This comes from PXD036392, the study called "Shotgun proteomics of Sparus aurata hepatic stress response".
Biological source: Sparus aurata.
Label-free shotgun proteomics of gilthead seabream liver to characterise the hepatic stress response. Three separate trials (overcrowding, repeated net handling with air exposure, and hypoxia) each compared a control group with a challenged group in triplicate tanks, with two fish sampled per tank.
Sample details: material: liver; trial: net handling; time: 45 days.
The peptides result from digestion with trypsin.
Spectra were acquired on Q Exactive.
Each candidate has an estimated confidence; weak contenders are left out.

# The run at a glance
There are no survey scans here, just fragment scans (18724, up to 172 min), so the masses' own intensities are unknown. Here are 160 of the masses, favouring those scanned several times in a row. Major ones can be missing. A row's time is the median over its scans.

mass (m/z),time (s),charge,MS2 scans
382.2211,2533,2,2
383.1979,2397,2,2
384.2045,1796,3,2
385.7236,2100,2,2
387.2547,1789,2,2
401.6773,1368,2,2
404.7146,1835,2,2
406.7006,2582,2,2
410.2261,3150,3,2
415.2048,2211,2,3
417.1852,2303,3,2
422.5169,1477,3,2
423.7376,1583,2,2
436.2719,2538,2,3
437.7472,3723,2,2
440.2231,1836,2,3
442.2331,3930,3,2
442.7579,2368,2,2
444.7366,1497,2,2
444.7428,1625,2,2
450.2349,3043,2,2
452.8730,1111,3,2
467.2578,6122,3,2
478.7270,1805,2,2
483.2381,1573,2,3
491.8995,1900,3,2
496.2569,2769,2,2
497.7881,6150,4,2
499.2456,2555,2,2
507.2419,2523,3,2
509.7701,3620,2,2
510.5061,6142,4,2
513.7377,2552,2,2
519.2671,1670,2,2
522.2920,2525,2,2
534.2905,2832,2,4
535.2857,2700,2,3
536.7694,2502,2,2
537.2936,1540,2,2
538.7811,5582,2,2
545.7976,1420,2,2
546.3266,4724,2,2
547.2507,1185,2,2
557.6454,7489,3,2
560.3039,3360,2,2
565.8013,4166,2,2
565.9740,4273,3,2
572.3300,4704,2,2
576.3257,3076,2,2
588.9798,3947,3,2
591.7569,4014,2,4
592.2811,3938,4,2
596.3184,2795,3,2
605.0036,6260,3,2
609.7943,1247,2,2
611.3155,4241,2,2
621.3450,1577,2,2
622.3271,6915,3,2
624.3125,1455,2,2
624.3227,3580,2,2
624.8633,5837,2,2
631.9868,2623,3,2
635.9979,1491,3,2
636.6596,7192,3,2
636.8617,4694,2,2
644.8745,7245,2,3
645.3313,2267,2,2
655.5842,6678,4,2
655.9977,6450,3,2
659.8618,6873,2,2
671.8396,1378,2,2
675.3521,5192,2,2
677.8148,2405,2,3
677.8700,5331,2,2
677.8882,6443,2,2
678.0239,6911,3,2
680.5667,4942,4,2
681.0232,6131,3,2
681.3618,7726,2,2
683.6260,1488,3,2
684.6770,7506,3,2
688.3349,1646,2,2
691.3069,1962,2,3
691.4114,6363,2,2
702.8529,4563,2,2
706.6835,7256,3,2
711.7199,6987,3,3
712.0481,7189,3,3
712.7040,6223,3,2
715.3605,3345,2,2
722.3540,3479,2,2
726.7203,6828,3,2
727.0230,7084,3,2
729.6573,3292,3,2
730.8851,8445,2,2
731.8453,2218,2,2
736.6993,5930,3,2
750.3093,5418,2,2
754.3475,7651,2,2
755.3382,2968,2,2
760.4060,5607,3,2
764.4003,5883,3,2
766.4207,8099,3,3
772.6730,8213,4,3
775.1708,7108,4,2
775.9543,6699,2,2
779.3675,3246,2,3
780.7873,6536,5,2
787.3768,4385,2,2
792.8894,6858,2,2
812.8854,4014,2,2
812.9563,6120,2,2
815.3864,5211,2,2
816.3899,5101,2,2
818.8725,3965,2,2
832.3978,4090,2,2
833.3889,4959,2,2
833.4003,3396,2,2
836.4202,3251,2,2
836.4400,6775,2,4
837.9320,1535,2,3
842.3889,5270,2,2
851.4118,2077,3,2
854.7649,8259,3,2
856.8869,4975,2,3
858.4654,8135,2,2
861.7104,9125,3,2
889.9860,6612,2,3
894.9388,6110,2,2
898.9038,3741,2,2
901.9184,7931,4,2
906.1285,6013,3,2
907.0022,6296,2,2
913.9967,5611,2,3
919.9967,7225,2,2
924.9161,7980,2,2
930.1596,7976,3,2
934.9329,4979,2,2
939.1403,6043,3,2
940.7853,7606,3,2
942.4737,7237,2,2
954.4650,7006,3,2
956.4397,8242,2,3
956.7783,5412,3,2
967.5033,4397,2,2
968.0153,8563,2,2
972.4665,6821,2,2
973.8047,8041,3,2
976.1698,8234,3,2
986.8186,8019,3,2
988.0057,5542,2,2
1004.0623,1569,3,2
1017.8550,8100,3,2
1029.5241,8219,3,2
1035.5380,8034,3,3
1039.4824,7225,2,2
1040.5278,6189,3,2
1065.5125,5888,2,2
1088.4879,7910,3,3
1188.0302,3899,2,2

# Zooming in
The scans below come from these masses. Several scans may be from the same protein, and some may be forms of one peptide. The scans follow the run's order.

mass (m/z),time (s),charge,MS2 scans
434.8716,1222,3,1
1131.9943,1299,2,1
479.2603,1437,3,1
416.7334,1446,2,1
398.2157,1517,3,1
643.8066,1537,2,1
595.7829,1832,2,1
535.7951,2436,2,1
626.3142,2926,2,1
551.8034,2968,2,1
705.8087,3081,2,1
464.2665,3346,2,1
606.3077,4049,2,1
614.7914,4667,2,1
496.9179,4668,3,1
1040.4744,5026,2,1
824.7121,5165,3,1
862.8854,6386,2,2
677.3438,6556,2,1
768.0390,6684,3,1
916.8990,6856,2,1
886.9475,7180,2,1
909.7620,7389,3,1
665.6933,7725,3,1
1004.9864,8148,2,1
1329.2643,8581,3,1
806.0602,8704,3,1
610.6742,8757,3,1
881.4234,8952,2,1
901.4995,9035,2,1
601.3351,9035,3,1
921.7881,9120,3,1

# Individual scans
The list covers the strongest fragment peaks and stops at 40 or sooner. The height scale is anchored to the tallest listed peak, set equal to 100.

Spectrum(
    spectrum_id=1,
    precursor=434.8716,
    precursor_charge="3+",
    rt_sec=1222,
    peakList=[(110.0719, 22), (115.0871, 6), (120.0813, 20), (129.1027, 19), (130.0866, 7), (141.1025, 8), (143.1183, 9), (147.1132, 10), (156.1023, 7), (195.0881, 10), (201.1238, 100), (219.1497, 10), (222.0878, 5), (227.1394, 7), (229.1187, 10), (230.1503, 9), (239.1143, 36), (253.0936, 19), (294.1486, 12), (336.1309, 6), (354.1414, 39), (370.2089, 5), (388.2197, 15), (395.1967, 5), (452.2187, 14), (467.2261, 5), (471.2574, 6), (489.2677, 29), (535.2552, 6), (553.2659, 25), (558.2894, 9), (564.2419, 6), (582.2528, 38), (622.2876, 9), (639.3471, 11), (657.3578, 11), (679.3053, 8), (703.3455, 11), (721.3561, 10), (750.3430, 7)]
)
Putative peptide: DITHDPATGTM(ox)K
Reliability: high, 99%
Peak annotations:
110.0719 → imm(H)
129.1027 → y1-H2O
130.0866 → y1-NH3
147.1132 → y1
201.1238 → a2
229.1187 → b2
230.1503 → y2-CH4SO
239.1143 → int TH
253.0936 → int HD
294.1486 → y2
336.1309 → int THD-H2O
354.1414 → int THD
388.2197 → y4-CH4SO
395.1967 → y3
452.2187 → y4
467.2261 → b4
489.2677 → y5-CH4SO
535.2552 → y5-H2O
553.2659 → y5
564.2419 → b5-H2O
582.2528 → b5
657.3578 → y7-CH4SO
679.3053 → b6
703.3455 → y7-H2O
721.3561 → y7
750.3430 → b7

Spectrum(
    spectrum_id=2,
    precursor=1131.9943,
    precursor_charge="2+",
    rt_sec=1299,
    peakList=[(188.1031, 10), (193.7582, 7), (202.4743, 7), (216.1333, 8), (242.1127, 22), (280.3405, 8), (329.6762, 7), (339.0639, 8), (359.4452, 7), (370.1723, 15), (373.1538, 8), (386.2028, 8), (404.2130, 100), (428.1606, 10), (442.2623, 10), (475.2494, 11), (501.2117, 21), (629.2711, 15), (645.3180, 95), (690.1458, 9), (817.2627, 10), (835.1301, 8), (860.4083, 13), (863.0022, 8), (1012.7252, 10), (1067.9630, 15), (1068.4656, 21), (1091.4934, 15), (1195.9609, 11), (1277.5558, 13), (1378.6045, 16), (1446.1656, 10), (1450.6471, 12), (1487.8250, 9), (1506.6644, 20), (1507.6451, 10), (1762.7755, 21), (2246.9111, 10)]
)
Putative peptide: GAP(ox)GAMGAQGATGESGSSGAP(ox)GAP(ox)GSK
Reliability: medium, 75%
Peak annotations:
216.1333 → y2-H2O
242.1127 → b3
370.1723 → b5
373.1538 → int P(ox)GAM
386.2028 → y4-H2O
404.2130 → y4
475.2494 → y5
501.2117 → b6
629.2711 → b8
645.3180 → y7
860.4083 → y10
1067.9630 → y25++
1068.4656 → y25++ isotope
1091.4934 → y13
1277.5558 → y15
1378.6045 → y16
1506.6644 → y18
1762.7755 → y21

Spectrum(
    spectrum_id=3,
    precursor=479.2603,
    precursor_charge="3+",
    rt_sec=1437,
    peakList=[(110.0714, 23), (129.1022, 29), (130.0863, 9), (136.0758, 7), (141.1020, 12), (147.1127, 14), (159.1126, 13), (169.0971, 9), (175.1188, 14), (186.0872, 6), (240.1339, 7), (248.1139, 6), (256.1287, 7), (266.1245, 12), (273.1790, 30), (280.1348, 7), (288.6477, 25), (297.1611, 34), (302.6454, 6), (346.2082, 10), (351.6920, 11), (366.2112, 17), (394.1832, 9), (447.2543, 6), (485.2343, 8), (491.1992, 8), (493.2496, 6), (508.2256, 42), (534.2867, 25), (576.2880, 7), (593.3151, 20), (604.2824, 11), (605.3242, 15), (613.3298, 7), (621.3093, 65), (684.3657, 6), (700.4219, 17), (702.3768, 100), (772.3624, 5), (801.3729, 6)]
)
Putative peptide: GAHQNIIPASTGAAK
Reliability: high, 99%
Peak annotations:
110.0714 → imm(H)
129.1022 → y1-H2O
130.0863 → y1-NH3
141.1020 → int PA-CO
147.1127 → y1
169.0971 → int PA
248.1139 → b3-H2O
256.1287 → int PAS
266.1245 → b3
302.6454 → b6-NH3++
346.2082 → y4
351.6920 → y8++
394.1832 → b4
447.2543 → y5
485.2343 → int PASTGA
491.1992 → b5-NH3
493.2496 → int HQNI
508.2256 → b5
534.2867 → y6
593.3151 → a6
604.2824 → b6-NH3
605.3242 → y7
621.3093 → b6
684.3657 → y8-H2O
702.3768 → y8

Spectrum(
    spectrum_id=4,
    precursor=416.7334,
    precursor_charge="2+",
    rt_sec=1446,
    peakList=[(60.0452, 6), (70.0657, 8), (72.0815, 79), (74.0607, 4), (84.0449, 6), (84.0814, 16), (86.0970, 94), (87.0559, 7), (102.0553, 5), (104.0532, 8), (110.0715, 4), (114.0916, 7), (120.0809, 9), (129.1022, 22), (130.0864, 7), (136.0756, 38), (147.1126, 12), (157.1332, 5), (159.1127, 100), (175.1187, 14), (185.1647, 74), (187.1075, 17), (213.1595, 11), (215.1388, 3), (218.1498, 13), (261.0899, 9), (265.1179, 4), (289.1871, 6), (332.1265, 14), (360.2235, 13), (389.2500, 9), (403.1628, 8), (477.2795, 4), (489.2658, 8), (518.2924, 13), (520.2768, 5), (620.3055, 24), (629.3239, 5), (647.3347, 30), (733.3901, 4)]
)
Putative peptide: VIMEAAAK
Reliability: high, 99%
Peak annotations:
72.0815 → imm(V)
84.0449 → imm(E-H2O)
84.0814 → imm(K-NH3)
86.0970 → imm(L/I)
102.0553 → imm(E)
104.0532 → imm(M)
129.1022 → y1-H2O
130.0864 → y1-NH3
147.1126 → y1
185.1647 → a2
213.1595 → b2
218.1498 → y2
261.0899 → int ME
289.1871 → y3
332.1265 → int MEA
360.2235 → y4
403.1628 → int MEAA
489.2658 → y5
620.3055 → y6
733.3901 → y7

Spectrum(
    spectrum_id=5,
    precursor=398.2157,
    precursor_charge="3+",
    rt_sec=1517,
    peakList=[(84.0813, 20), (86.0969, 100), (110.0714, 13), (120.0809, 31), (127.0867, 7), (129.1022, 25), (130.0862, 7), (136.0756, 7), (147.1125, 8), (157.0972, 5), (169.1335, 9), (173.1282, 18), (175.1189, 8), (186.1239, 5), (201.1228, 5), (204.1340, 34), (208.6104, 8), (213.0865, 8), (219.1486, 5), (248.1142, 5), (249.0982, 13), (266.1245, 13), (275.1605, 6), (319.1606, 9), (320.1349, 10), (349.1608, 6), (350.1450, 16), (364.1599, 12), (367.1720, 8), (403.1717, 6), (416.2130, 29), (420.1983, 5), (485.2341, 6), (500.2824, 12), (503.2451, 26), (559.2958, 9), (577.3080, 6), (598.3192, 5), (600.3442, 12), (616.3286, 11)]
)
Putative peptide: QHTPILSPDGK
Reliability: high, 99%
Peak annotations:
84.0813 → imm(K-NH3)
86.0969 → imm(L/I)
110.0714 → imm(H)
129.1022 → y1-H2O
130.0862 → y1-NH3
147.1125 → y1
173.1282 → int LS-CO
186.1239 → y2-H2O
201.1228 → int LS
204.1340 → y2
208.6104 → y4++
213.0865 → int PD
248.1142 → b2-H2O
249.0982 → b2-NH3
266.1245 → b2
319.1606 → y3
349.1608 → b3-H2O
350.1450 → b3-NH3
367.1720 → b3
416.2130 → y4
485.2341 → y5-H2O
503.2451 → y5
559.2958 → b5-H2O
577.3080 → b5
598.3192 → y6-H2O
616.3286 → y6

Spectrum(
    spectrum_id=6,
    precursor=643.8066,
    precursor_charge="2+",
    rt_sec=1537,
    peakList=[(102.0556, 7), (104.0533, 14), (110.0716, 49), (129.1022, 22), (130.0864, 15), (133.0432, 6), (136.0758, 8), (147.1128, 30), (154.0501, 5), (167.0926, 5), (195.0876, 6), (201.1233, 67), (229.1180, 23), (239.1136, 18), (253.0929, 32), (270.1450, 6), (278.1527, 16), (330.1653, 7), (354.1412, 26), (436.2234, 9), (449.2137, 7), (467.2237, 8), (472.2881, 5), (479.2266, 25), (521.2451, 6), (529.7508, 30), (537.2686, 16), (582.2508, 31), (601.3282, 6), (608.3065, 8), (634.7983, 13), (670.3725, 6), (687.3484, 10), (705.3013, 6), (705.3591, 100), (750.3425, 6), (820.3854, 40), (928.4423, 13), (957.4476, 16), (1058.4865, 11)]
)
Against scan 1, this peptide measures about 15.99 Da lighter. Shared peaks include scan 1's b2, b4, b5, b7 and y1. Shifted by that mass: that scan's y2 to 278.1527, y4 to 436.2234, y5 to 537.2686, y7 to 705.3591.
Putative peptide: DITHDPATGTMK
Reliability: high, 99%
Peak annotations:
104.0533 → imm(M)
110.0716 → imm(H)
129.1022 → y1-H2O
130.0864 → y1-NH3
147.1128 → y1
201.1233 → a2
229.1180 → b2
239.1136 → int TH
253.0929 → int HD
270.1450 → int PAT
278.1527 → y2
330.1653 → b3
354.1412 → int THD
436.2234 → y4
449.2137 → b4-H2O
467.2237 → b4
479.2266 → y9++
529.7508 → y10++
537.2686 → y5
582.2508 → b5
608.3065 → y6
634.7983 → prec-H2O++
687.3484 → y7-H2O
705.3591 → y7
750.3425 → b7
820.3854 → y8
957.4476 → y9
1058.4865 → y10

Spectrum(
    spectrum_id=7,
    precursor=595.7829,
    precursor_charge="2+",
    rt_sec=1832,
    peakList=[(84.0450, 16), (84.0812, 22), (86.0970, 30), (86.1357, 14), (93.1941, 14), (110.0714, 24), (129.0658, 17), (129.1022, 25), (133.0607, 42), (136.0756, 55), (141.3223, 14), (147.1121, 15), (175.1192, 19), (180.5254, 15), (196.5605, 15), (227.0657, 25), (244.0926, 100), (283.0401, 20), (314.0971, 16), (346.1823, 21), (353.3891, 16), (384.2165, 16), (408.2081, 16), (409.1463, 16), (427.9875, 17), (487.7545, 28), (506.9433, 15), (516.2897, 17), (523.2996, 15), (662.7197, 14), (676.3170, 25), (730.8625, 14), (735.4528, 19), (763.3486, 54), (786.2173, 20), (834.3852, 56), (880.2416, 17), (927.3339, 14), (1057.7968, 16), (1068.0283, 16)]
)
Putative peptide: DQLASC(cam)AVGGGR
Reliability: high, 99%
Peak annotations:
84.0450 → imm(Q-NH3)
86.0970 → imm(L/I)
175.1192 → y1
227.0657 → b2-NH3
244.0926 → b2
346.1823 → y4
516.2897 → y6
676.3170 → y7
763.3486 → y8
834.3852 → y9

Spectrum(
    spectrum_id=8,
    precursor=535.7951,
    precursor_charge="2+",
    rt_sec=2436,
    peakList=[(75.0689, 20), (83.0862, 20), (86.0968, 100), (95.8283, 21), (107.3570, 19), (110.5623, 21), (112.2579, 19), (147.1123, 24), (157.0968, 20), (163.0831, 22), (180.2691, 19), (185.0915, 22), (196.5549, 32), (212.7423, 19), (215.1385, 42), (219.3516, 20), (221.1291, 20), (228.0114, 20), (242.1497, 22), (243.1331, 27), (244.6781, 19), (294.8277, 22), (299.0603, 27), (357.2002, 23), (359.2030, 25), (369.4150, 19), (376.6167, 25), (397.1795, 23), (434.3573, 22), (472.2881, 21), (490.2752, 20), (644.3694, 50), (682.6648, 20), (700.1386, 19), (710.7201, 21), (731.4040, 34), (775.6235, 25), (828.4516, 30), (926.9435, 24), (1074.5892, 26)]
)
Putative peptide: LEPSATLPSR
Reliability: high, 99%
Peak annotations:
86.0968 → imm(L/I)
215.1385 → a2
243.1331 → b2
357.2002 → y7-H2O++
359.2030 → y3
472.2881 → y4
644.3694 → y6
731.4040 → y7
828.4516 → y8

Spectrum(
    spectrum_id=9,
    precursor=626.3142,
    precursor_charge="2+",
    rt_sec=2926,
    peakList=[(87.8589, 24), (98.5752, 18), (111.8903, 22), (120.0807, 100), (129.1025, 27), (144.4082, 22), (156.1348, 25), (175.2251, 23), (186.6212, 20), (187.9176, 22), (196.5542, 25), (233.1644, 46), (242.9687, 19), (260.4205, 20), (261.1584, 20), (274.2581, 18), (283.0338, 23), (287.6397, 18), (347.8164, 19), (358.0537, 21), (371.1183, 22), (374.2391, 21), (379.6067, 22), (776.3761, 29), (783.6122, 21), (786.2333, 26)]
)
Putative peptide: FLNTDGTELNK
Reliability: fairly high, 90%
Peak annotations:
120.0807 → imm(F)
129.1025 → y1-H2O
233.1644 → a2
261.1584 → b2
374.2391 → y3
776.3761 → y7

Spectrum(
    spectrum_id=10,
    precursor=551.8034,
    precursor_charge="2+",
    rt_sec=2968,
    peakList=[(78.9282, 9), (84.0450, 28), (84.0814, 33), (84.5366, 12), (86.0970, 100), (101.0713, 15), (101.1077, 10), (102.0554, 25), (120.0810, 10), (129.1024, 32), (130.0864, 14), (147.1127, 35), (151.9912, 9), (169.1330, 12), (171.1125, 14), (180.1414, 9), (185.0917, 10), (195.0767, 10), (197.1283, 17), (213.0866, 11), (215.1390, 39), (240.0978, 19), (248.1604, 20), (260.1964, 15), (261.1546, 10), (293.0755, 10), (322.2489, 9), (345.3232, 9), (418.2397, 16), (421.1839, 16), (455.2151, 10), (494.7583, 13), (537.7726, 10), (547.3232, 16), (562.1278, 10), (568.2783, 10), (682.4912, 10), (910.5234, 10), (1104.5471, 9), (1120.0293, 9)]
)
Putative peptide: unidentified

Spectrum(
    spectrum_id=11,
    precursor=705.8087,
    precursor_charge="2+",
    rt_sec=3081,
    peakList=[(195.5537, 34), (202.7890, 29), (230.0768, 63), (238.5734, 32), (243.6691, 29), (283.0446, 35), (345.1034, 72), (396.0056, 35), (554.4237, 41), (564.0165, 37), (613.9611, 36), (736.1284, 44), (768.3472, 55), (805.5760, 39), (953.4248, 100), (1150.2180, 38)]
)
Putative peptide: NDDLNAEDVYSR
Reliability: fairly high, 90%
Peak annotations:
230.0768 → b2
345.1034 → b3
768.3472 → y6
953.4248 → y8

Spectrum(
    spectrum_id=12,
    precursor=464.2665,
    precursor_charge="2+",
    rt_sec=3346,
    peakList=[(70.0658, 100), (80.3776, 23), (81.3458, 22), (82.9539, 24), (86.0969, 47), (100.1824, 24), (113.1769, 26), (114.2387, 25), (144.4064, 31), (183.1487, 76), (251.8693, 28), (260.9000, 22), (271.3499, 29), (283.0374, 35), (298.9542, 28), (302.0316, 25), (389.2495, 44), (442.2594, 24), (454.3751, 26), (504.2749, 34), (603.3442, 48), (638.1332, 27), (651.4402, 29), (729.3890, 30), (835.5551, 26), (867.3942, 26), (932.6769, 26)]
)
Putative peptide: GGPIVDLTR
Reliability: fairly high, 90%
Peak annotations:
70.0658 → imm(P)
86.0969 → imm(L/I)
389.2495 → y3
504.2749 → y4
603.3442 → y5

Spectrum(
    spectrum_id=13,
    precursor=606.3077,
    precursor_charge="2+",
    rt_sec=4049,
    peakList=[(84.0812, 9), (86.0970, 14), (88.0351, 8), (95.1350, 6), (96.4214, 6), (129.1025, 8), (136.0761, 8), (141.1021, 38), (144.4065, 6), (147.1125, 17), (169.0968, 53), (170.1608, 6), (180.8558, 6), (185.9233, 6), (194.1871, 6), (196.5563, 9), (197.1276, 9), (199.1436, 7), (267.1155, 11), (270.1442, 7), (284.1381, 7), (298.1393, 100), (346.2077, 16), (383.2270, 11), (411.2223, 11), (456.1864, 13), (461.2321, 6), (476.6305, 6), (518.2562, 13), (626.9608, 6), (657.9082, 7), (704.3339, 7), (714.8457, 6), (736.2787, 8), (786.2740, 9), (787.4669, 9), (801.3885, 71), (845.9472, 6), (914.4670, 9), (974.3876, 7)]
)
Putative peptide: PAEIPWGDAGAK
Reliability: high, 99%
Peak annotations:
84.0812 → imm(K-NH3)
86.0970 → imm(L/I)
129.1025 → y1-H2O
141.1021 → a2
147.1125 → y1
169.0968 → b2
270.1442 → a3
284.1381 → int PW
298.1393 → b3
346.2077 → y4
383.2270 → a4
411.2223 → b4
456.1864 → int PWGD
461.2321 → y5
518.2562 → y6
704.3339 → y7
801.3885 → y8
914.4670 → y9

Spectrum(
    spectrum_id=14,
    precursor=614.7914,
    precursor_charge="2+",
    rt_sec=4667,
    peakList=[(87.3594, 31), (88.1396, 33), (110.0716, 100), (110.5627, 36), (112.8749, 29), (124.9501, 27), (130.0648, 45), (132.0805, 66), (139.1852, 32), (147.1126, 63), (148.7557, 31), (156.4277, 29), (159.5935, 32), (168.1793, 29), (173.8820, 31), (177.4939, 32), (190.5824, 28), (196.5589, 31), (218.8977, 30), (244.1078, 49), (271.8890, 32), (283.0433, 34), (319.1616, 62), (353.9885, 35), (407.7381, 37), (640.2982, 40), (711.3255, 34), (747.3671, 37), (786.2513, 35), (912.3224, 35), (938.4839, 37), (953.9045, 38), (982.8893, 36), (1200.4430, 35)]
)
Putative peptide: GWTHWLEGDK
Reliability: fairly high, 90%
Peak annotations:
110.0716 → imm(H)
147.1126 → y1
244.1078 → b2
319.1616 → y3
747.3671 → y6

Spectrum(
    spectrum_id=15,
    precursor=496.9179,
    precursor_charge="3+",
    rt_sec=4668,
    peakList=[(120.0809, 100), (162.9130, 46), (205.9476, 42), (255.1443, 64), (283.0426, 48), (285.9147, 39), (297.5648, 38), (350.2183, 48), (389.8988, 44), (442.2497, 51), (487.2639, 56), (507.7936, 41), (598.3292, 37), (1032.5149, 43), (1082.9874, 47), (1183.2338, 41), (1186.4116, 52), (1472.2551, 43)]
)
Putative peptide: VHLFTFPC(cam)SQPR
Reliability: fairly high, 90%
Peak annotations:
120.0809 → imm(F)
255.1443 → y2-NH3
350.2183 → b3
487.2639 → y4
598.3292 → b5

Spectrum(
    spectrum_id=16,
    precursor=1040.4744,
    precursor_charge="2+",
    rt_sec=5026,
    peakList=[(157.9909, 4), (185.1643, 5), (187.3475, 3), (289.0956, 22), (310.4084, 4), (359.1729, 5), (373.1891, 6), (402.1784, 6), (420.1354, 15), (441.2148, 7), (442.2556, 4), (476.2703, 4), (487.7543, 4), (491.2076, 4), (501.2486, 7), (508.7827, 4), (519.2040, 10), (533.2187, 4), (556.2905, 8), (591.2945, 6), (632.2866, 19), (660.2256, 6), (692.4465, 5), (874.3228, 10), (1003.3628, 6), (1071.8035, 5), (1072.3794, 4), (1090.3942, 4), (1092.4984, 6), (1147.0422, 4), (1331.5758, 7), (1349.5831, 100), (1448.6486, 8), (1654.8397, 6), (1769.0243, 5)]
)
Putative peptide: VLC(cam)QMVPC(cam)GSEEVDESIK
Reliability: fairly high, 90%
Peak annotations:
185.1643 → a2
289.0956 → int C(cam)Q
359.1729 → int QMV
373.1891 → b3
402.1784 → int LC(cam)Q
420.1354 → int C(cam)QM
476.2703 → y4
501.2486 → b4
519.2040 → int C(cam)QMV
533.2187 → int LC(cam)QM
591.2945 → y5
632.2866 → b5
660.2256 → int PC(cam)GSEE
1092.4984 → y10
1331.5758 → y12-H2O
1349.5831 → y12
1448.6486 → y13

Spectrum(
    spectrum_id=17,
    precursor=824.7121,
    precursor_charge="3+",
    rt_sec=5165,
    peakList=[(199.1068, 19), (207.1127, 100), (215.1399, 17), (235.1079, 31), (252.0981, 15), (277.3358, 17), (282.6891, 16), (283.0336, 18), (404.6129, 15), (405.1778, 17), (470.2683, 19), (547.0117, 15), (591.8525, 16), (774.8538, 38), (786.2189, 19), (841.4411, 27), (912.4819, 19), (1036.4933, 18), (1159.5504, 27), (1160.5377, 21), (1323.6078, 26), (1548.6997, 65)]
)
Putative peptide: SFSTLEGTTPEYSC(cam)ALEEHVSK
Reliability: fairly high, 90%
Peak annotations:
199.1068 → int TP
207.1127 → a2
215.1399 → int TL
235.1079 → b2
405.1778 → b4-H2O
470.2683 → y4
774.8538 → y13++
841.4411 → y7
912.4819 → y8
1159.5504 → y10
1548.6997 → y13

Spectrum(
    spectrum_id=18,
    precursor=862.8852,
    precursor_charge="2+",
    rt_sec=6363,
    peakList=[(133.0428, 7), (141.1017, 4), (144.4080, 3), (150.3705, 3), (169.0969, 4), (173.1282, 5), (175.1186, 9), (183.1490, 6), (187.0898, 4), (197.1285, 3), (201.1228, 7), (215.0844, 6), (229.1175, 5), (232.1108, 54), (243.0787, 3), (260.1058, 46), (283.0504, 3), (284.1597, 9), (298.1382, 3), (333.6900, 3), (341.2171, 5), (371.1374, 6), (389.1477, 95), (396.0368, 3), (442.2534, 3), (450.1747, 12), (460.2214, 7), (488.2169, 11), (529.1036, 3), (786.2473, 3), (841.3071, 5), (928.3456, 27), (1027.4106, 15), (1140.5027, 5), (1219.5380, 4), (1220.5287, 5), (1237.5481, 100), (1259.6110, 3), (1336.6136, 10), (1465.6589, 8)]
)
Putative peptide: C(cam)VEVPIVSFEDC(cam)DR
Reliability: high, 99%
Peak annotations:
133.0428 → a1
175.1186 → y1
197.1285 → int VP
201.1228 → int VE-CO
229.1175 → int VE
232.1108 → a2
260.1058 → b2
371.1374 → b3-H2O
389.1477 → b3
450.1747 → y3
460.2214 → a4
488.2169 → b4
841.3071 → y6
928.3456 → y7
1027.4106 → y8
1140.5027 → y9
1219.5380 → y10-H2O
1220.5287 → y10-NH3
1237.5481 → y10
1336.6136 → y11
1465.6589 → y12

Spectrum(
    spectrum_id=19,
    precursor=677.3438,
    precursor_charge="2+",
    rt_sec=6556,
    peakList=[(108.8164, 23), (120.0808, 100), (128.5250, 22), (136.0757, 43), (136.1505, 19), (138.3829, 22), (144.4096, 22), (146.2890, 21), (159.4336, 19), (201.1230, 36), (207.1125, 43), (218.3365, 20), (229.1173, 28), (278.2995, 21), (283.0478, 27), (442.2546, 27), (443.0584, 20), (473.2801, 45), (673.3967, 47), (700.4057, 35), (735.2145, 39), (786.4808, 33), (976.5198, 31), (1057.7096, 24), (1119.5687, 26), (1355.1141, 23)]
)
Putative peptide: YASDMLSLALNR
Reliability: fairly high, 90%
Peak annotations:
136.0757 → imm(Y)
207.1125 → a2
473.2801 → y4
673.3967 → y6
786.4808 → y7
1119.5687 → y10

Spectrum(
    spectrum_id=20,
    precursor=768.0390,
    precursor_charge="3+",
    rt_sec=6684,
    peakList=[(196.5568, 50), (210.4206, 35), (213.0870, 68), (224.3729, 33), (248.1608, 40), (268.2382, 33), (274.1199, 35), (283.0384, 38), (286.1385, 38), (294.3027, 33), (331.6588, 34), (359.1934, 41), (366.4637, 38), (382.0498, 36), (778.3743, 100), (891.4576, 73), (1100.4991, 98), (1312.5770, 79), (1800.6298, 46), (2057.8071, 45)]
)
Putative peptide: GLDWVREEDPDVLC(cam)LQETK
Reliability: fairly high, 90%
Peak annotations:
213.0870 → int DP
248.1608 → y2
274.1199 → int LC(cam)
286.1385 → b3
359.1934 → y3-H2O
778.3743 → y6
891.4576 → y7
1100.4991 → b9
1312.5770 → b11

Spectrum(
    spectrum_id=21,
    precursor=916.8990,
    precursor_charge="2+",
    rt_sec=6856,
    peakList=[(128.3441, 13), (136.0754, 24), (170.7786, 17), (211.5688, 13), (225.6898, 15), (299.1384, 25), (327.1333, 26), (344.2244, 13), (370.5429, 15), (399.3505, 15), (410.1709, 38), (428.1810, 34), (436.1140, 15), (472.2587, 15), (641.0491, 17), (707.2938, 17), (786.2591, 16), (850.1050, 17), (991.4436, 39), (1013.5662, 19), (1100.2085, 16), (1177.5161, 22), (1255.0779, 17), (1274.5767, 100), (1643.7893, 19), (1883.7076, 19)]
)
Putative peptide: YYTMPWGAGVSMC(cam)PGR
Reliability: fairly high, 90%
Peak annotations:
136.0754 → imm(Y)
299.1384 → a2
327.1333 → b2
410.1709 → b3-H2O
428.1810 → b3
707.2938 → y6
991.4436 → y10
1177.5161 → y11
1274.5767 → y12

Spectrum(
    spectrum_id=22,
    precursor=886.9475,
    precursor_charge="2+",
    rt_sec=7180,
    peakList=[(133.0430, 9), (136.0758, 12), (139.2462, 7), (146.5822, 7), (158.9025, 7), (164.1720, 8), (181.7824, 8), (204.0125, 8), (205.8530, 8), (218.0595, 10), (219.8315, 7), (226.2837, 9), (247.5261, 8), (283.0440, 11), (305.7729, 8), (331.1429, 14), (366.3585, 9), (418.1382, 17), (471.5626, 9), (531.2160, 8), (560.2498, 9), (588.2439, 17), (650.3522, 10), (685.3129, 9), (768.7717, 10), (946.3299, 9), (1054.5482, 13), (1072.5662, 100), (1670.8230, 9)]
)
Putative peptide: AVC(cam)GEALPPLDFDQLK
Reliability: fairly high, 90%
Peak annotations:
133.0430 → imm(C(cam))
218.0595 → int C(cam)G
331.1429 → b3
418.1382 → int C(cam)GEA
560.2498 → a6
588.2439 → b6
650.3522 → y5
1054.5482 → y9-H2O
1072.5662 → y9

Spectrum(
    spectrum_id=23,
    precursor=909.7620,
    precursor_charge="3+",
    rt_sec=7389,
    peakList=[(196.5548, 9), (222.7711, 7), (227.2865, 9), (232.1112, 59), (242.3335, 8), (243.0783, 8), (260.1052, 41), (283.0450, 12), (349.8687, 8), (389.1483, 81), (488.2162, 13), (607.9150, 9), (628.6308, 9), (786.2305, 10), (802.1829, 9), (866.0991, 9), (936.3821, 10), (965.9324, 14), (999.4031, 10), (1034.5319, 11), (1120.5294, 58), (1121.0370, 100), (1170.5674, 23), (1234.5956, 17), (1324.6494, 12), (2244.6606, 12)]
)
Against scan 18, this peptide measures about 1002.51 Da heavier. Recurring here: scan 18's b2, b3 and b4.
Putative peptide: C(cam)VEVPIVSFEDC(cam)DRSYPGLITDR
Reliability: low, 60%
Peak annotations:
232.1112 → a2
260.1052 → b2
389.1483 → b3
488.2162 → b4
965.9324 → y16++
1120.5294 → y19++
1121.0370 → y19++ isotope
1234.5956 → y21++

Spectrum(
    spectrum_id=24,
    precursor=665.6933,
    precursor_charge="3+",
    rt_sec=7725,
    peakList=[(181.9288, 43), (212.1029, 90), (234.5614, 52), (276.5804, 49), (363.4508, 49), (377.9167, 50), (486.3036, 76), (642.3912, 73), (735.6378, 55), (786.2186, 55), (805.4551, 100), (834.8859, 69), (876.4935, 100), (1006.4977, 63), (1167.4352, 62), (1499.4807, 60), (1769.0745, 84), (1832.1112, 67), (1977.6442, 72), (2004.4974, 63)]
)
Putative peptide: KYDQLFPNLAYGVLTPR
Reliability: fairly high, 90%
Peak annotations:
486.3036 → y4
642.3912 → y6
805.4551 → y7
876.4935 → y8
1006.4977 → b8

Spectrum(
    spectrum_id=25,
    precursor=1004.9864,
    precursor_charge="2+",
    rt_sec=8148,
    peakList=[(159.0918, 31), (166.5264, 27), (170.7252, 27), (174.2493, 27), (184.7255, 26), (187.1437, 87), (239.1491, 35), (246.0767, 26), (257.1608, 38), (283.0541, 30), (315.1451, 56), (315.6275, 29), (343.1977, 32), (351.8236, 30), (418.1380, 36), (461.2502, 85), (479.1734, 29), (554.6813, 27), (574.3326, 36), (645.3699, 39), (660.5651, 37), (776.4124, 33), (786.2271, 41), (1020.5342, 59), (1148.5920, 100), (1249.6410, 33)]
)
Putative peptide: TIQEC(cam)QTGAMLMAIWQK
Reliability: high, 99%
Peak annotations:
159.0918 → imm(W)
187.1437 → a2
257.1608 → y2-H2O
315.1451 → int WQ
343.1977 → b3
418.1380 → int QEC(cam)
461.2502 → y3
574.3326 → y4
645.3699 → y5
776.4124 → y6
1020.5342 → y8
1148.5920 → y10
1249.6410 → y11

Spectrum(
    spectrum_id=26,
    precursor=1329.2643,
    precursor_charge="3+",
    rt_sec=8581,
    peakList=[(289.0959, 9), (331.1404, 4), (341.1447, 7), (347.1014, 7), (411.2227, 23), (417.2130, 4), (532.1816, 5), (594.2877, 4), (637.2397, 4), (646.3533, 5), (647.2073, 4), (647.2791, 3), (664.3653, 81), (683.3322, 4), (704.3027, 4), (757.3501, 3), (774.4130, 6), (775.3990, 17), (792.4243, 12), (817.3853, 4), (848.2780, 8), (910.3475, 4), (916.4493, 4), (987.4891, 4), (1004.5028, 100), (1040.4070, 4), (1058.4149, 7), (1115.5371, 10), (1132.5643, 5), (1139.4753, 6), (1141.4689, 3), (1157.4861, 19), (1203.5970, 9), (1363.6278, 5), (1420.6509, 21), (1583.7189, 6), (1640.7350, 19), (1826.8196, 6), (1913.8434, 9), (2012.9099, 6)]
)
Putative peptide: DAC(cam)QGDSGGPLVC(cam)SGTLQGIVSWGYGC(cam)AQPDQPGVYTK
Reliability: high, 99%
Peak annotations:
289.0959 → int C(cam)Q
331.1404 → int SWG
341.1447 → int QPD
347.1014 → b3
411.2227 → y3
417.2130 → int PGVY
532.1816 → b5
594.2877 → int PDQPGV
646.3533 → y6-H2O
647.2073 → b6
664.3653 → y6
774.4130 → y7-H2O
775.3990 → y7-NH3
792.4243 → y7
848.2780 → b9
1004.5028 → y9
1040.4070 → b11-H2O
1058.4149 → b11
1115.5371 → y10-NH3
1132.5643 → y10
1139.4753 → b12-H2O
1157.4861 → b12
1203.5970 → y11
1363.6278 → y12
1420.6509 → y13
1583.7189 → y14
1640.7350 → y15
1826.8196 → y16
1913.8434 → y17
2012.9099 → y18

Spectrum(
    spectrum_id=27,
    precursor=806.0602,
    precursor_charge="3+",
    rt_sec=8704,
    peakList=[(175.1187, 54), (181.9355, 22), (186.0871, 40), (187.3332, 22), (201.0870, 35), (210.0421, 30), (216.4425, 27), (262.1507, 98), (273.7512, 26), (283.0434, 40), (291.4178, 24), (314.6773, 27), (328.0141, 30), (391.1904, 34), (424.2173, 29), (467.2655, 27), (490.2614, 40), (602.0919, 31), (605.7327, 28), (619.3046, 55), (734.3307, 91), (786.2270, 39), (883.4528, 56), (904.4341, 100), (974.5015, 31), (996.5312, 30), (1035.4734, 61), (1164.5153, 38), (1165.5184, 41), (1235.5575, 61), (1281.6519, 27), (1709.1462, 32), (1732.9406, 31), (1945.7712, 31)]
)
Putative peptide: NAPSPAATSSLAIAEMVADEVESR
Reliability: fairly high, 90%
Peak annotations:
175.1187 → y1
186.0871 → b2
201.0870 → int AE
262.1507 → y2
391.1904 → y3
424.2173 → int PSPAA
490.2614 → y4
619.3046 → y5
734.3307 → y6
904.4341 → y8
1035.4734 → y9
1164.5153 → y10
1165.5184 → y10 isotope
1235.5575 → y11

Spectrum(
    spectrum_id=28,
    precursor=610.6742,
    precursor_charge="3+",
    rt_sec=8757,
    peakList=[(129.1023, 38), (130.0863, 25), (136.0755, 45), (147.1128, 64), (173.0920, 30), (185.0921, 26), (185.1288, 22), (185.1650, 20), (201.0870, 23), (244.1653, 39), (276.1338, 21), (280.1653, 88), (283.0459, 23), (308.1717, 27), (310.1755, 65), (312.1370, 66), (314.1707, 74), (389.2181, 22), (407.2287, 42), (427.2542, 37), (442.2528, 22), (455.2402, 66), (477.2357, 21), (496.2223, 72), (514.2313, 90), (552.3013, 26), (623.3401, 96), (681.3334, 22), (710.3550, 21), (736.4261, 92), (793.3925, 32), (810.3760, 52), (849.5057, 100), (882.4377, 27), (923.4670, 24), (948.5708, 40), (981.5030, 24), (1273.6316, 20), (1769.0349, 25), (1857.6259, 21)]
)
Putative peptide: PSPMTPVTAVILAEIYK
Reliability: high, 99%
Peak annotations:
129.1023 → y1-H2O
130.0863 → y1-NH3
136.0755 → imm(Y)
147.1128 → y1
173.0920 → int TA
185.0921 → b2
185.1288 → int LA
201.0870 → int AE
310.1755 → y2
314.1707 → int LAE
427.2542 → int ILAE
477.2357 → int AEIY
496.2223 → b5-H2O
514.2313 → b5
552.3013 → y4
623.3401 → y5
710.3550 → b7
736.4261 → y6
793.3925 → b8-H2O
849.5057 → y7
882.4377 → b9
948.5708 → y8
981.5030 → b10

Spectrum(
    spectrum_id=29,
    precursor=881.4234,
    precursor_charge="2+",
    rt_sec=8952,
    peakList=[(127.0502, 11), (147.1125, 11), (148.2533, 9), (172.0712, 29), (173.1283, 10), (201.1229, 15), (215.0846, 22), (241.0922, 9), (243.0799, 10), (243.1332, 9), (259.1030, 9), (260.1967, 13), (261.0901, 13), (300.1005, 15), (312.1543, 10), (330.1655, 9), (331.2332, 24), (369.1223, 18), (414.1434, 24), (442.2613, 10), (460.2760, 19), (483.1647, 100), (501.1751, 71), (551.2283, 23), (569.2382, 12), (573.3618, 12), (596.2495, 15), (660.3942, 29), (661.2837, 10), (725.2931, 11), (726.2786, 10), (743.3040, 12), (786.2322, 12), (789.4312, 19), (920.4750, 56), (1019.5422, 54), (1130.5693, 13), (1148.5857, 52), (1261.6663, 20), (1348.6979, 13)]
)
Putative peptide: C(pyrocam)VGNSLEVMESLEALK
Reliability: medium, 75%
Peak annotations:
147.1125 → y1
172.0712 → int GN
173.1283 → int SL-CO
201.1229 → int SL
215.0846 → a2
241.0922 → int GNS-H2O
243.0799 → b2
243.1332 → int LE
259.1030 → int GNS
260.1967 → y2
261.0901 → int ME
300.1005 → b3
312.1543 → int SLE-H2O
330.1655 → int SLE
331.2332 → y3
414.1434 → b4
442.2613 → y4-H2O
460.2760 → y4
483.1647 → b5-H2O
501.1751 → b5
573.3618 → y5
596.2495 → b6-H2O
660.3942 → y6
725.2931 → b7-H2O
726.2786 → b7-NH3
743.3040 → b7
789.4312 → y7
920.4750 → y8
1019.5422 → y9
1130.5693 → y10-H2O
1148.5857 → y10
1261.6663 → y11
1348.6979 → y12

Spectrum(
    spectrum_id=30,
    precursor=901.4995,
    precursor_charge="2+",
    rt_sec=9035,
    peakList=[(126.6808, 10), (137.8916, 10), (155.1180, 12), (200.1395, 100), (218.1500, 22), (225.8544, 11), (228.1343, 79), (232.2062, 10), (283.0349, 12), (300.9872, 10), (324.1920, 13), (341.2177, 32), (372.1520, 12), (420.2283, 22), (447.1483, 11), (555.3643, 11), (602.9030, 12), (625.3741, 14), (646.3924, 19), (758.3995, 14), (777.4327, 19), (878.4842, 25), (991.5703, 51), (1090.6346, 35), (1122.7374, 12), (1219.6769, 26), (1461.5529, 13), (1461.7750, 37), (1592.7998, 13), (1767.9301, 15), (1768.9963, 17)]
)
Putative peptide: NLINQEVLTMLLAMAK
Reliability: high, 99%
Peak annotations:
200.1395 → a2
218.1500 → y2
228.1343 → b2
324.1920 → b3-NH3
341.2177 → b3
372.1520 → int NQE
420.2283 → y4
646.3924 → y6
777.4327 → y7
878.4842 → y8
991.5703 → y9
1090.6346 → y10
1219.6769 → y11
1461.7750 → y13

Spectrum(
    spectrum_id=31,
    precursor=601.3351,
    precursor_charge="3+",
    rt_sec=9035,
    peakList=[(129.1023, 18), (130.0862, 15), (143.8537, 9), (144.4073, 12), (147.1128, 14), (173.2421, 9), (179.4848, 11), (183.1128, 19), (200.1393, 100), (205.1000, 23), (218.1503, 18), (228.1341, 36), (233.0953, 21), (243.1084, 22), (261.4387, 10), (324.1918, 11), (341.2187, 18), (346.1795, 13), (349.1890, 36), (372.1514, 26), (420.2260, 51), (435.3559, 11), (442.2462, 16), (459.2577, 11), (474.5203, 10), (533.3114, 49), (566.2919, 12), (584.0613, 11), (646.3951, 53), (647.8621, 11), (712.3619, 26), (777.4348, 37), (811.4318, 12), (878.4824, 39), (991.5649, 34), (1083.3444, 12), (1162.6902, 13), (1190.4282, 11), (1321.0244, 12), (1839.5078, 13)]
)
Same neutral mass as scan 30, in a different charge state and at about the same time. Recurring here: scan 30's b2, b3, y2, y4, y6, y7, y8 and y9.
Putative peptide: NLINQEVLTMLLAMAK
Reliability: high, 99%
Peak annotations:
129.1023 → y1-H2O
130.0862 → y1-NH3
147.1128 → y1
200.1393 → a2
205.1000 → int TM-CO
218.1503 → y2
228.1341 → b2
233.0953 → int TM
243.1084 → int NQ
324.1918 → b3-NH3
341.2187 → b3
346.1795 → int LTM
349.1890 → y3
372.1514 → int NQE
420.2260 → y4
533.3114 → y5
566.2919 → b5-NH3
646.3951 → y6
712.3619 → b6
777.4348 → y7
811.4318 → b7
878.4824 → y8
991.5649 → y9

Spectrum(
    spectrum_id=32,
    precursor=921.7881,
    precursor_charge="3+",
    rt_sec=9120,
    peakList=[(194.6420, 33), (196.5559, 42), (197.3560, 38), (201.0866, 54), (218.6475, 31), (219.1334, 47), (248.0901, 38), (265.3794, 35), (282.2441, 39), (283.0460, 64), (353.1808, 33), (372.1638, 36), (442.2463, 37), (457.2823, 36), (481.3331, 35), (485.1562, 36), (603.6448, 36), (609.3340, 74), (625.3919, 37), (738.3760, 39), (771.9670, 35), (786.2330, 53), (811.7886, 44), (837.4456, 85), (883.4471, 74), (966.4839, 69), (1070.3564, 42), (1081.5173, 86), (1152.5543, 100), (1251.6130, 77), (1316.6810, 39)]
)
Relative to scan 27, this peptide measures about 347.18 Da heavier. Shifted by that mass: that scan's y2 to 609.3340 (y5 here), y3 to 738.3760 (y6 here), y4 to 837.4456 (y7 here), y5 to 966.4839 (y8 here), y6 to 1081.5173 (y9 here).
Putative peptide: NAPSPAATSSLAIAEMVADEVESRFSL
Reliability: fairly high, 90%
Peak annotations:
219.1334 → y2
353.1808 → int APSP
609.3340 → y5
738.3760 → y6
837.4456 → y7
966.4839 → y8
1081.5173 → y9
1152.5543 → y10
1251.6130 → y11

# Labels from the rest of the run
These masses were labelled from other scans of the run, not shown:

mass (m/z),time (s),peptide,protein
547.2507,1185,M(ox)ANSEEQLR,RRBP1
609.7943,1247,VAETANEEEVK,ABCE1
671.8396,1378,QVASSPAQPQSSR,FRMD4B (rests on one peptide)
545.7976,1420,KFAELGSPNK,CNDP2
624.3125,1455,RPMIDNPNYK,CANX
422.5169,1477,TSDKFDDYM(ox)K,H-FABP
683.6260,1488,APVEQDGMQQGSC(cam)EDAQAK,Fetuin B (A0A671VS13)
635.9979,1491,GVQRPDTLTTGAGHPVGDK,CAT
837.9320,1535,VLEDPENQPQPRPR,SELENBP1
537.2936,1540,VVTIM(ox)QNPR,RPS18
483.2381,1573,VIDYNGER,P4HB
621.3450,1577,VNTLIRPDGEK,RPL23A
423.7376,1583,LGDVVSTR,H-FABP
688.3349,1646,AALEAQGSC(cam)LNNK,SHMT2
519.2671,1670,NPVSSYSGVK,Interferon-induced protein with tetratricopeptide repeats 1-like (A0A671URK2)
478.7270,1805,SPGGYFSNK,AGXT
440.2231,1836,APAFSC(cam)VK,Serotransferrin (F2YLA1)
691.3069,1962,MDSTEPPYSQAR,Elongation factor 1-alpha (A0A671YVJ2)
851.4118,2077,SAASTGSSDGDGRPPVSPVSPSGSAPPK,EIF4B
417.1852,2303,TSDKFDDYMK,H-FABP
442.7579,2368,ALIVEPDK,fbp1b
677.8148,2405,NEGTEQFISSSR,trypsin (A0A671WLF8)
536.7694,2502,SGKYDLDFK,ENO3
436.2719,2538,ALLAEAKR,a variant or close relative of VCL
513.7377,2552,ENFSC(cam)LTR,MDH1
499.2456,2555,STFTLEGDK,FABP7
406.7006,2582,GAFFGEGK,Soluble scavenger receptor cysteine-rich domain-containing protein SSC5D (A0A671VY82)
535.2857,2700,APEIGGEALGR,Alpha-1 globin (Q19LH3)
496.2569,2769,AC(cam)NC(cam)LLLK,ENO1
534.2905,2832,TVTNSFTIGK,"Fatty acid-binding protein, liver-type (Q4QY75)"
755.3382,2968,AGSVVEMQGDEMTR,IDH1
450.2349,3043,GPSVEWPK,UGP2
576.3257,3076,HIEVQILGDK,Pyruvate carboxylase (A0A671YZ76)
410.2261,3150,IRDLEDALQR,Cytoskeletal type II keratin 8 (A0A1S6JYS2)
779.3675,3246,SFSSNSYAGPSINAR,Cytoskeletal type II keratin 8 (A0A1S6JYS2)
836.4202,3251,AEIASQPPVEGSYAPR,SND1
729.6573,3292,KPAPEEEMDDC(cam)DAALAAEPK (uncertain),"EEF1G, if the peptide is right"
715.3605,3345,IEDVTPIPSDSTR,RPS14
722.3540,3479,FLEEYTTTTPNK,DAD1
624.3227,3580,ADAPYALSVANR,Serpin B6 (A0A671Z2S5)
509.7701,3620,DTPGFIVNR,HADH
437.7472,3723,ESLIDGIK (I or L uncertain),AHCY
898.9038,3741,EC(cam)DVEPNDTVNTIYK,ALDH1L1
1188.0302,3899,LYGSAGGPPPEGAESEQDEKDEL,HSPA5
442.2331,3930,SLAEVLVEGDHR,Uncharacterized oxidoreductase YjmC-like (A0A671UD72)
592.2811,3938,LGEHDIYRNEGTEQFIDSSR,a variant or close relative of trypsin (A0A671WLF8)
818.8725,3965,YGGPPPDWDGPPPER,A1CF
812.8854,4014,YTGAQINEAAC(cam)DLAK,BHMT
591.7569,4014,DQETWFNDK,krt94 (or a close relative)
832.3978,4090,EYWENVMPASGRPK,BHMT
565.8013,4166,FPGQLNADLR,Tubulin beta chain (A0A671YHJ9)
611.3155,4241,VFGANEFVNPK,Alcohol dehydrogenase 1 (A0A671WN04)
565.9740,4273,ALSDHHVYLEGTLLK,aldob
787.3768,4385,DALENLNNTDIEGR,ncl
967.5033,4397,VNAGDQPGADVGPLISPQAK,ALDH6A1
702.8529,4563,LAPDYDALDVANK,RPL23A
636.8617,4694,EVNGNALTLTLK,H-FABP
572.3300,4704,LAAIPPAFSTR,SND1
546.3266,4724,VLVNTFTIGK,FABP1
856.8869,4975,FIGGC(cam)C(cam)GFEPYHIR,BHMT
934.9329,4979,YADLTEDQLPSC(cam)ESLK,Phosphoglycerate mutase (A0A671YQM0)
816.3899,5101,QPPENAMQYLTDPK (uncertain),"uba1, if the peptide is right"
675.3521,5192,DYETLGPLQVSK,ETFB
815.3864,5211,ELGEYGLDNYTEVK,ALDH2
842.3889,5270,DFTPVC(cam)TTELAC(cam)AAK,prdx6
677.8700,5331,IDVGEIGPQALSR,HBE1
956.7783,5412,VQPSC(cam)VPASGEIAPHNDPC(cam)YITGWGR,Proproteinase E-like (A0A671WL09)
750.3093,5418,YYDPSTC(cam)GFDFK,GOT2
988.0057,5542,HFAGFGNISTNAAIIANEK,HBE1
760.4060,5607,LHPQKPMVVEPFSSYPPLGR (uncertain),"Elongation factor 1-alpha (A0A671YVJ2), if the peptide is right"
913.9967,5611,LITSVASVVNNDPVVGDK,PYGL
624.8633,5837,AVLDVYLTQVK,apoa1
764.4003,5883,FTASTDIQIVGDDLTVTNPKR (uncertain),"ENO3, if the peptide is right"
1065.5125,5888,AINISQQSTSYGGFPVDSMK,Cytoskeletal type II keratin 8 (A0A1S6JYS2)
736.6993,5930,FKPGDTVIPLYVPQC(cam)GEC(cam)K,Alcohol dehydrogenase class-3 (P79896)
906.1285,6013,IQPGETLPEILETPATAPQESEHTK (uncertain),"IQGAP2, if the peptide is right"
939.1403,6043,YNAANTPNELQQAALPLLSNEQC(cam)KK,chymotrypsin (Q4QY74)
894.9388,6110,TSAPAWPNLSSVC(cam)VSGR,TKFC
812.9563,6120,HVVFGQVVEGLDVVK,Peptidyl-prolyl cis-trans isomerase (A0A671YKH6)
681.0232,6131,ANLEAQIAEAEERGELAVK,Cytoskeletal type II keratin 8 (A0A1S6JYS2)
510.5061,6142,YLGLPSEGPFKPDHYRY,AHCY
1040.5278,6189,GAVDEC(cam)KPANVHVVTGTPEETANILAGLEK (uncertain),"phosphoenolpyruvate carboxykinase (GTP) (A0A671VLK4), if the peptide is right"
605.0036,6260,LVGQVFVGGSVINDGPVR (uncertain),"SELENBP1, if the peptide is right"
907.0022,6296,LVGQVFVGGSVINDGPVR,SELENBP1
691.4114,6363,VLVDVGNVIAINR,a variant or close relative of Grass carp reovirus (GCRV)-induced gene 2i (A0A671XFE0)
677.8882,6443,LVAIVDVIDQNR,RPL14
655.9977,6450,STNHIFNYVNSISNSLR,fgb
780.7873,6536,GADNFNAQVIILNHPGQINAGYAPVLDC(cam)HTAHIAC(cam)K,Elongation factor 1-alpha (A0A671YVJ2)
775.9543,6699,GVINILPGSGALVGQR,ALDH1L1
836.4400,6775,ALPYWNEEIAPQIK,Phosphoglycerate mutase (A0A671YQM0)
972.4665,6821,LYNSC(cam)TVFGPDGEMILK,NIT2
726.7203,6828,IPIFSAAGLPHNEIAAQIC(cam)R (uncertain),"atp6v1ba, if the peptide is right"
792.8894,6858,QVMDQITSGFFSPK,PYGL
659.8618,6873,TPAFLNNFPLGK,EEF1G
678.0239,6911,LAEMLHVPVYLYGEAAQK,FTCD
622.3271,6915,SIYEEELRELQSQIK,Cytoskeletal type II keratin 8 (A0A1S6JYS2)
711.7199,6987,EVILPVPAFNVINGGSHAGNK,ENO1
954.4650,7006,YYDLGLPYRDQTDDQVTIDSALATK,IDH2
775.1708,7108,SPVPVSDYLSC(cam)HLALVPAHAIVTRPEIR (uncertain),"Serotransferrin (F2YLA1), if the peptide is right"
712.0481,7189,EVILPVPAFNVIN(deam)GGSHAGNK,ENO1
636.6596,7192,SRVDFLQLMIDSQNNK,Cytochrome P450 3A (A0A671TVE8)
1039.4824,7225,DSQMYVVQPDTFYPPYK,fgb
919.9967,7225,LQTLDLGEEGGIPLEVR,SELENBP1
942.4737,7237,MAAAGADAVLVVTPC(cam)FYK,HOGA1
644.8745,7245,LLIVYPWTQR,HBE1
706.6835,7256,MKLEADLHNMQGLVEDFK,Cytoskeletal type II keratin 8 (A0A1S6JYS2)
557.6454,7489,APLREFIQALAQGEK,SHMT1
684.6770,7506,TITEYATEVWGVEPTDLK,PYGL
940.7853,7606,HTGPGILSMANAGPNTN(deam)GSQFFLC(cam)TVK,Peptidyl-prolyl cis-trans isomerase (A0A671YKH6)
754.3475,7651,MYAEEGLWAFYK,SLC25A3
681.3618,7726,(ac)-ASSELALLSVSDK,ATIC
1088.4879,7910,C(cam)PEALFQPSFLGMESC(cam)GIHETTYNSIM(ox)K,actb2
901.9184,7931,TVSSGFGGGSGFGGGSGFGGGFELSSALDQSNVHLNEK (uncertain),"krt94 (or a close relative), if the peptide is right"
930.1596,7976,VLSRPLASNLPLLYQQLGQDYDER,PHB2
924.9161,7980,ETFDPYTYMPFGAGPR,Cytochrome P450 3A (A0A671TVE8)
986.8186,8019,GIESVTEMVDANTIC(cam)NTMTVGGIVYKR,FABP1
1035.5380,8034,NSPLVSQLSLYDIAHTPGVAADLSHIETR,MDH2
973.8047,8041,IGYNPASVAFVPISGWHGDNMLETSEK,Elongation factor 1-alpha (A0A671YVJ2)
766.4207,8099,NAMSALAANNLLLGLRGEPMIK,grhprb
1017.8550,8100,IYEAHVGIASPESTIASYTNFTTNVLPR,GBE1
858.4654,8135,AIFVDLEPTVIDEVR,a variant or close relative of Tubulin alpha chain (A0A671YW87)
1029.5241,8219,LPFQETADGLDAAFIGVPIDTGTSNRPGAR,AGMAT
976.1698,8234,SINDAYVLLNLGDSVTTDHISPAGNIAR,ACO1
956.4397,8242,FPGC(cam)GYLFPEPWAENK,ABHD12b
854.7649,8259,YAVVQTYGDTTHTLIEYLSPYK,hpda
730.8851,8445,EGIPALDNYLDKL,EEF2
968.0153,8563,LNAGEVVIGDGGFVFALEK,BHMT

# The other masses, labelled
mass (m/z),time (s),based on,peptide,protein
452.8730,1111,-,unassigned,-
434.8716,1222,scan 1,DITHDPATGTM(ox)K,rbp5
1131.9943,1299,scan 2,GAP(ox)GAMGAQGATGESGSSGAP(ox)GAP(ox)GSK (uncertain),"COL1A1, if the peptide is right"
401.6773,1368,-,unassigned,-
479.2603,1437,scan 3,GAHQNIIPASTGAAK,GAPDHS
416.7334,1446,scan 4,VIMEAAAK,aldh3a2b
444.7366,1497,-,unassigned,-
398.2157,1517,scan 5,QHTPILSPDGK,AMT
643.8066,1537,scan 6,DITHDPATGTMK,rbp5
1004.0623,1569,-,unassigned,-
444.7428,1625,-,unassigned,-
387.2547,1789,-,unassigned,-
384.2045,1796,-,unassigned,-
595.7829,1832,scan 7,DQLASC(cam)AVGGGR,PGLYRP2
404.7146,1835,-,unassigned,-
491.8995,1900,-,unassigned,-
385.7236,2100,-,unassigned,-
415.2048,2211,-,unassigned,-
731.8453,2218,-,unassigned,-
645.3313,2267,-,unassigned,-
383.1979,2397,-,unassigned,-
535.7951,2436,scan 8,LEPSATLPSR,SPTBN2
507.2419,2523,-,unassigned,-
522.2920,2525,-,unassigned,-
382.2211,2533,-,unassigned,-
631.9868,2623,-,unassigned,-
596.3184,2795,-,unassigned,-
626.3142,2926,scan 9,FLNTDGTELNK,cyp1a1
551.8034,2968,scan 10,unassigned,-
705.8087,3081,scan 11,NDDLNAEDVYSR,CYP51A1
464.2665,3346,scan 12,GGPIVDLTR,CYP8B1
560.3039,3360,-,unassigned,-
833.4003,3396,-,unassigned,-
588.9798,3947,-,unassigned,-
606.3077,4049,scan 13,PAEIPWGDAGAK,GAPDHS
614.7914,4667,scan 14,GWTHWLEGDK,rbp5
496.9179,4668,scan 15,VHLFTFPC(cam)SQPR,EML2
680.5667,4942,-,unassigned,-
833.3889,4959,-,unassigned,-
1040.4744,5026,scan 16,VLC(cam)QMVPC(cam)GSEEVDESIK,ALDH9A1
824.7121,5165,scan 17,SFSTLEGTTPEYSC(cam)ALEEHVSK,cyp1a1
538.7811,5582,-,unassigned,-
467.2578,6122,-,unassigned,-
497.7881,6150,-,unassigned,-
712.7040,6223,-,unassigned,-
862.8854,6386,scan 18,C(cam)VEVPIVSFEDC(cam)DR,trypsin (A0A671WIX1)
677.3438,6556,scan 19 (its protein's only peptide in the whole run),YASDMLSLALNR,HSD17B7 (rests on one peptide)
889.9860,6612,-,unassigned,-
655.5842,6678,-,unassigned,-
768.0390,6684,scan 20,GLDWVREEDPDVLC(cam)LQETK,APEX1
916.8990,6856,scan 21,YYTMPWGAGVSMC(cam)PGR,CYP8B1
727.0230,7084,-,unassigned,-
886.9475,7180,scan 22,AVC(cam)GEALPPLDFDQLK,CYP51A1
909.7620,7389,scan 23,C(cam)VEVPIVSFEDC(cam)DRSYPGLITDR (uncertain),"trypsin (A0A671WIX1), if the peptide is right"
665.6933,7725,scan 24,KYDQLFPNLAYGVLTPR,CYP8B1
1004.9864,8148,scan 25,TIQEC(cam)QTGAMLMAIWQK,TYMP
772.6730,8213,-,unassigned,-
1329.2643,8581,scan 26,DAC(cam)QGDSGGPLVC(cam)SGTLQGIVSWGYGC(cam)AQPDQPGVYTK,trypsin (A0A671WIX1)
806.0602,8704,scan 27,NAPSPAATSSLAIAEMVADEVESR,L2HGDH
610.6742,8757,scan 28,PSPMTPVTAVILAEIYK,ALDH9A1
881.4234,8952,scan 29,C(pyrocam)VGNSLEVMESLEALK (uncertain),"TYMP, if the peptide is right"
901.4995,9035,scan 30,NLINQEVLTMLLAMAK,a variant or close relative of GPI
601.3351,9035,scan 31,NLINQEVLTMLLAMAK,a variant or close relative of GPI
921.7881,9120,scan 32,NAPSPAATSSLAIAEMVADEVESRFSL,L2HGDH
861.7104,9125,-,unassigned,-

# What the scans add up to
- Scans 1, 6 and 14: 2 peptides of Cellular retinoic acid-binding protein 1 (rbp5, A0A671WK85). These scans cover residues 43-54 and 109-118 of its 138 residues.
- Scans 3 and 13: 2 peptides of Glyceraldehyde-3-phosphate dehydrogenase (GAPDHS, A0A671WFH9). These scans cover residues 81-92 and 201-215 of its 335 residues.
- Scans 9 and 17: 2 peptides of Cytochrome P450 1A1 (cyp1a1, O42457). These scans cover residues 149-170 and 437-447 of its 521 residues.
- Scans 11 and 22: 2 peptides of Lanosterol 14-alpha demethylase (CYP51A1, A0A671VX77). These scans cover residues 119-130 and 340-355 of its 500 residues.
- Scans 12, 21 and 24: 3 peptides of Cytochrome P450 family 8 subfamily B member 1, tandem duplicate 3 (CYP8B1, A0A671Y8T3). These scans cover residues 215-231, 333-341 and 438-453 of its 509 residues.
- Scans 16 and 28: 2 peptides of Aldehyde dehydrogenase 9 family, member A1a, tandem duplicate 1 (ALDH9A1, A0A671UY79). These scans cover residues 173-190 and 315-331 of its 628 residues.
- Scans 18 and 26: 2 peptides of trypsin (LOC115566650, A0A671WIX1). These scans cover residues 160-173 and 194-231 of its 247 residues. Scan 23 may belong here too.
- Scans 27 and 32: 2 peptides of L-2-hydroxyglutarate dehydrogenase, mitochondrial (L2HGDH, A0A671X3U8). These scans cover residues 446-472 of its 472 residues.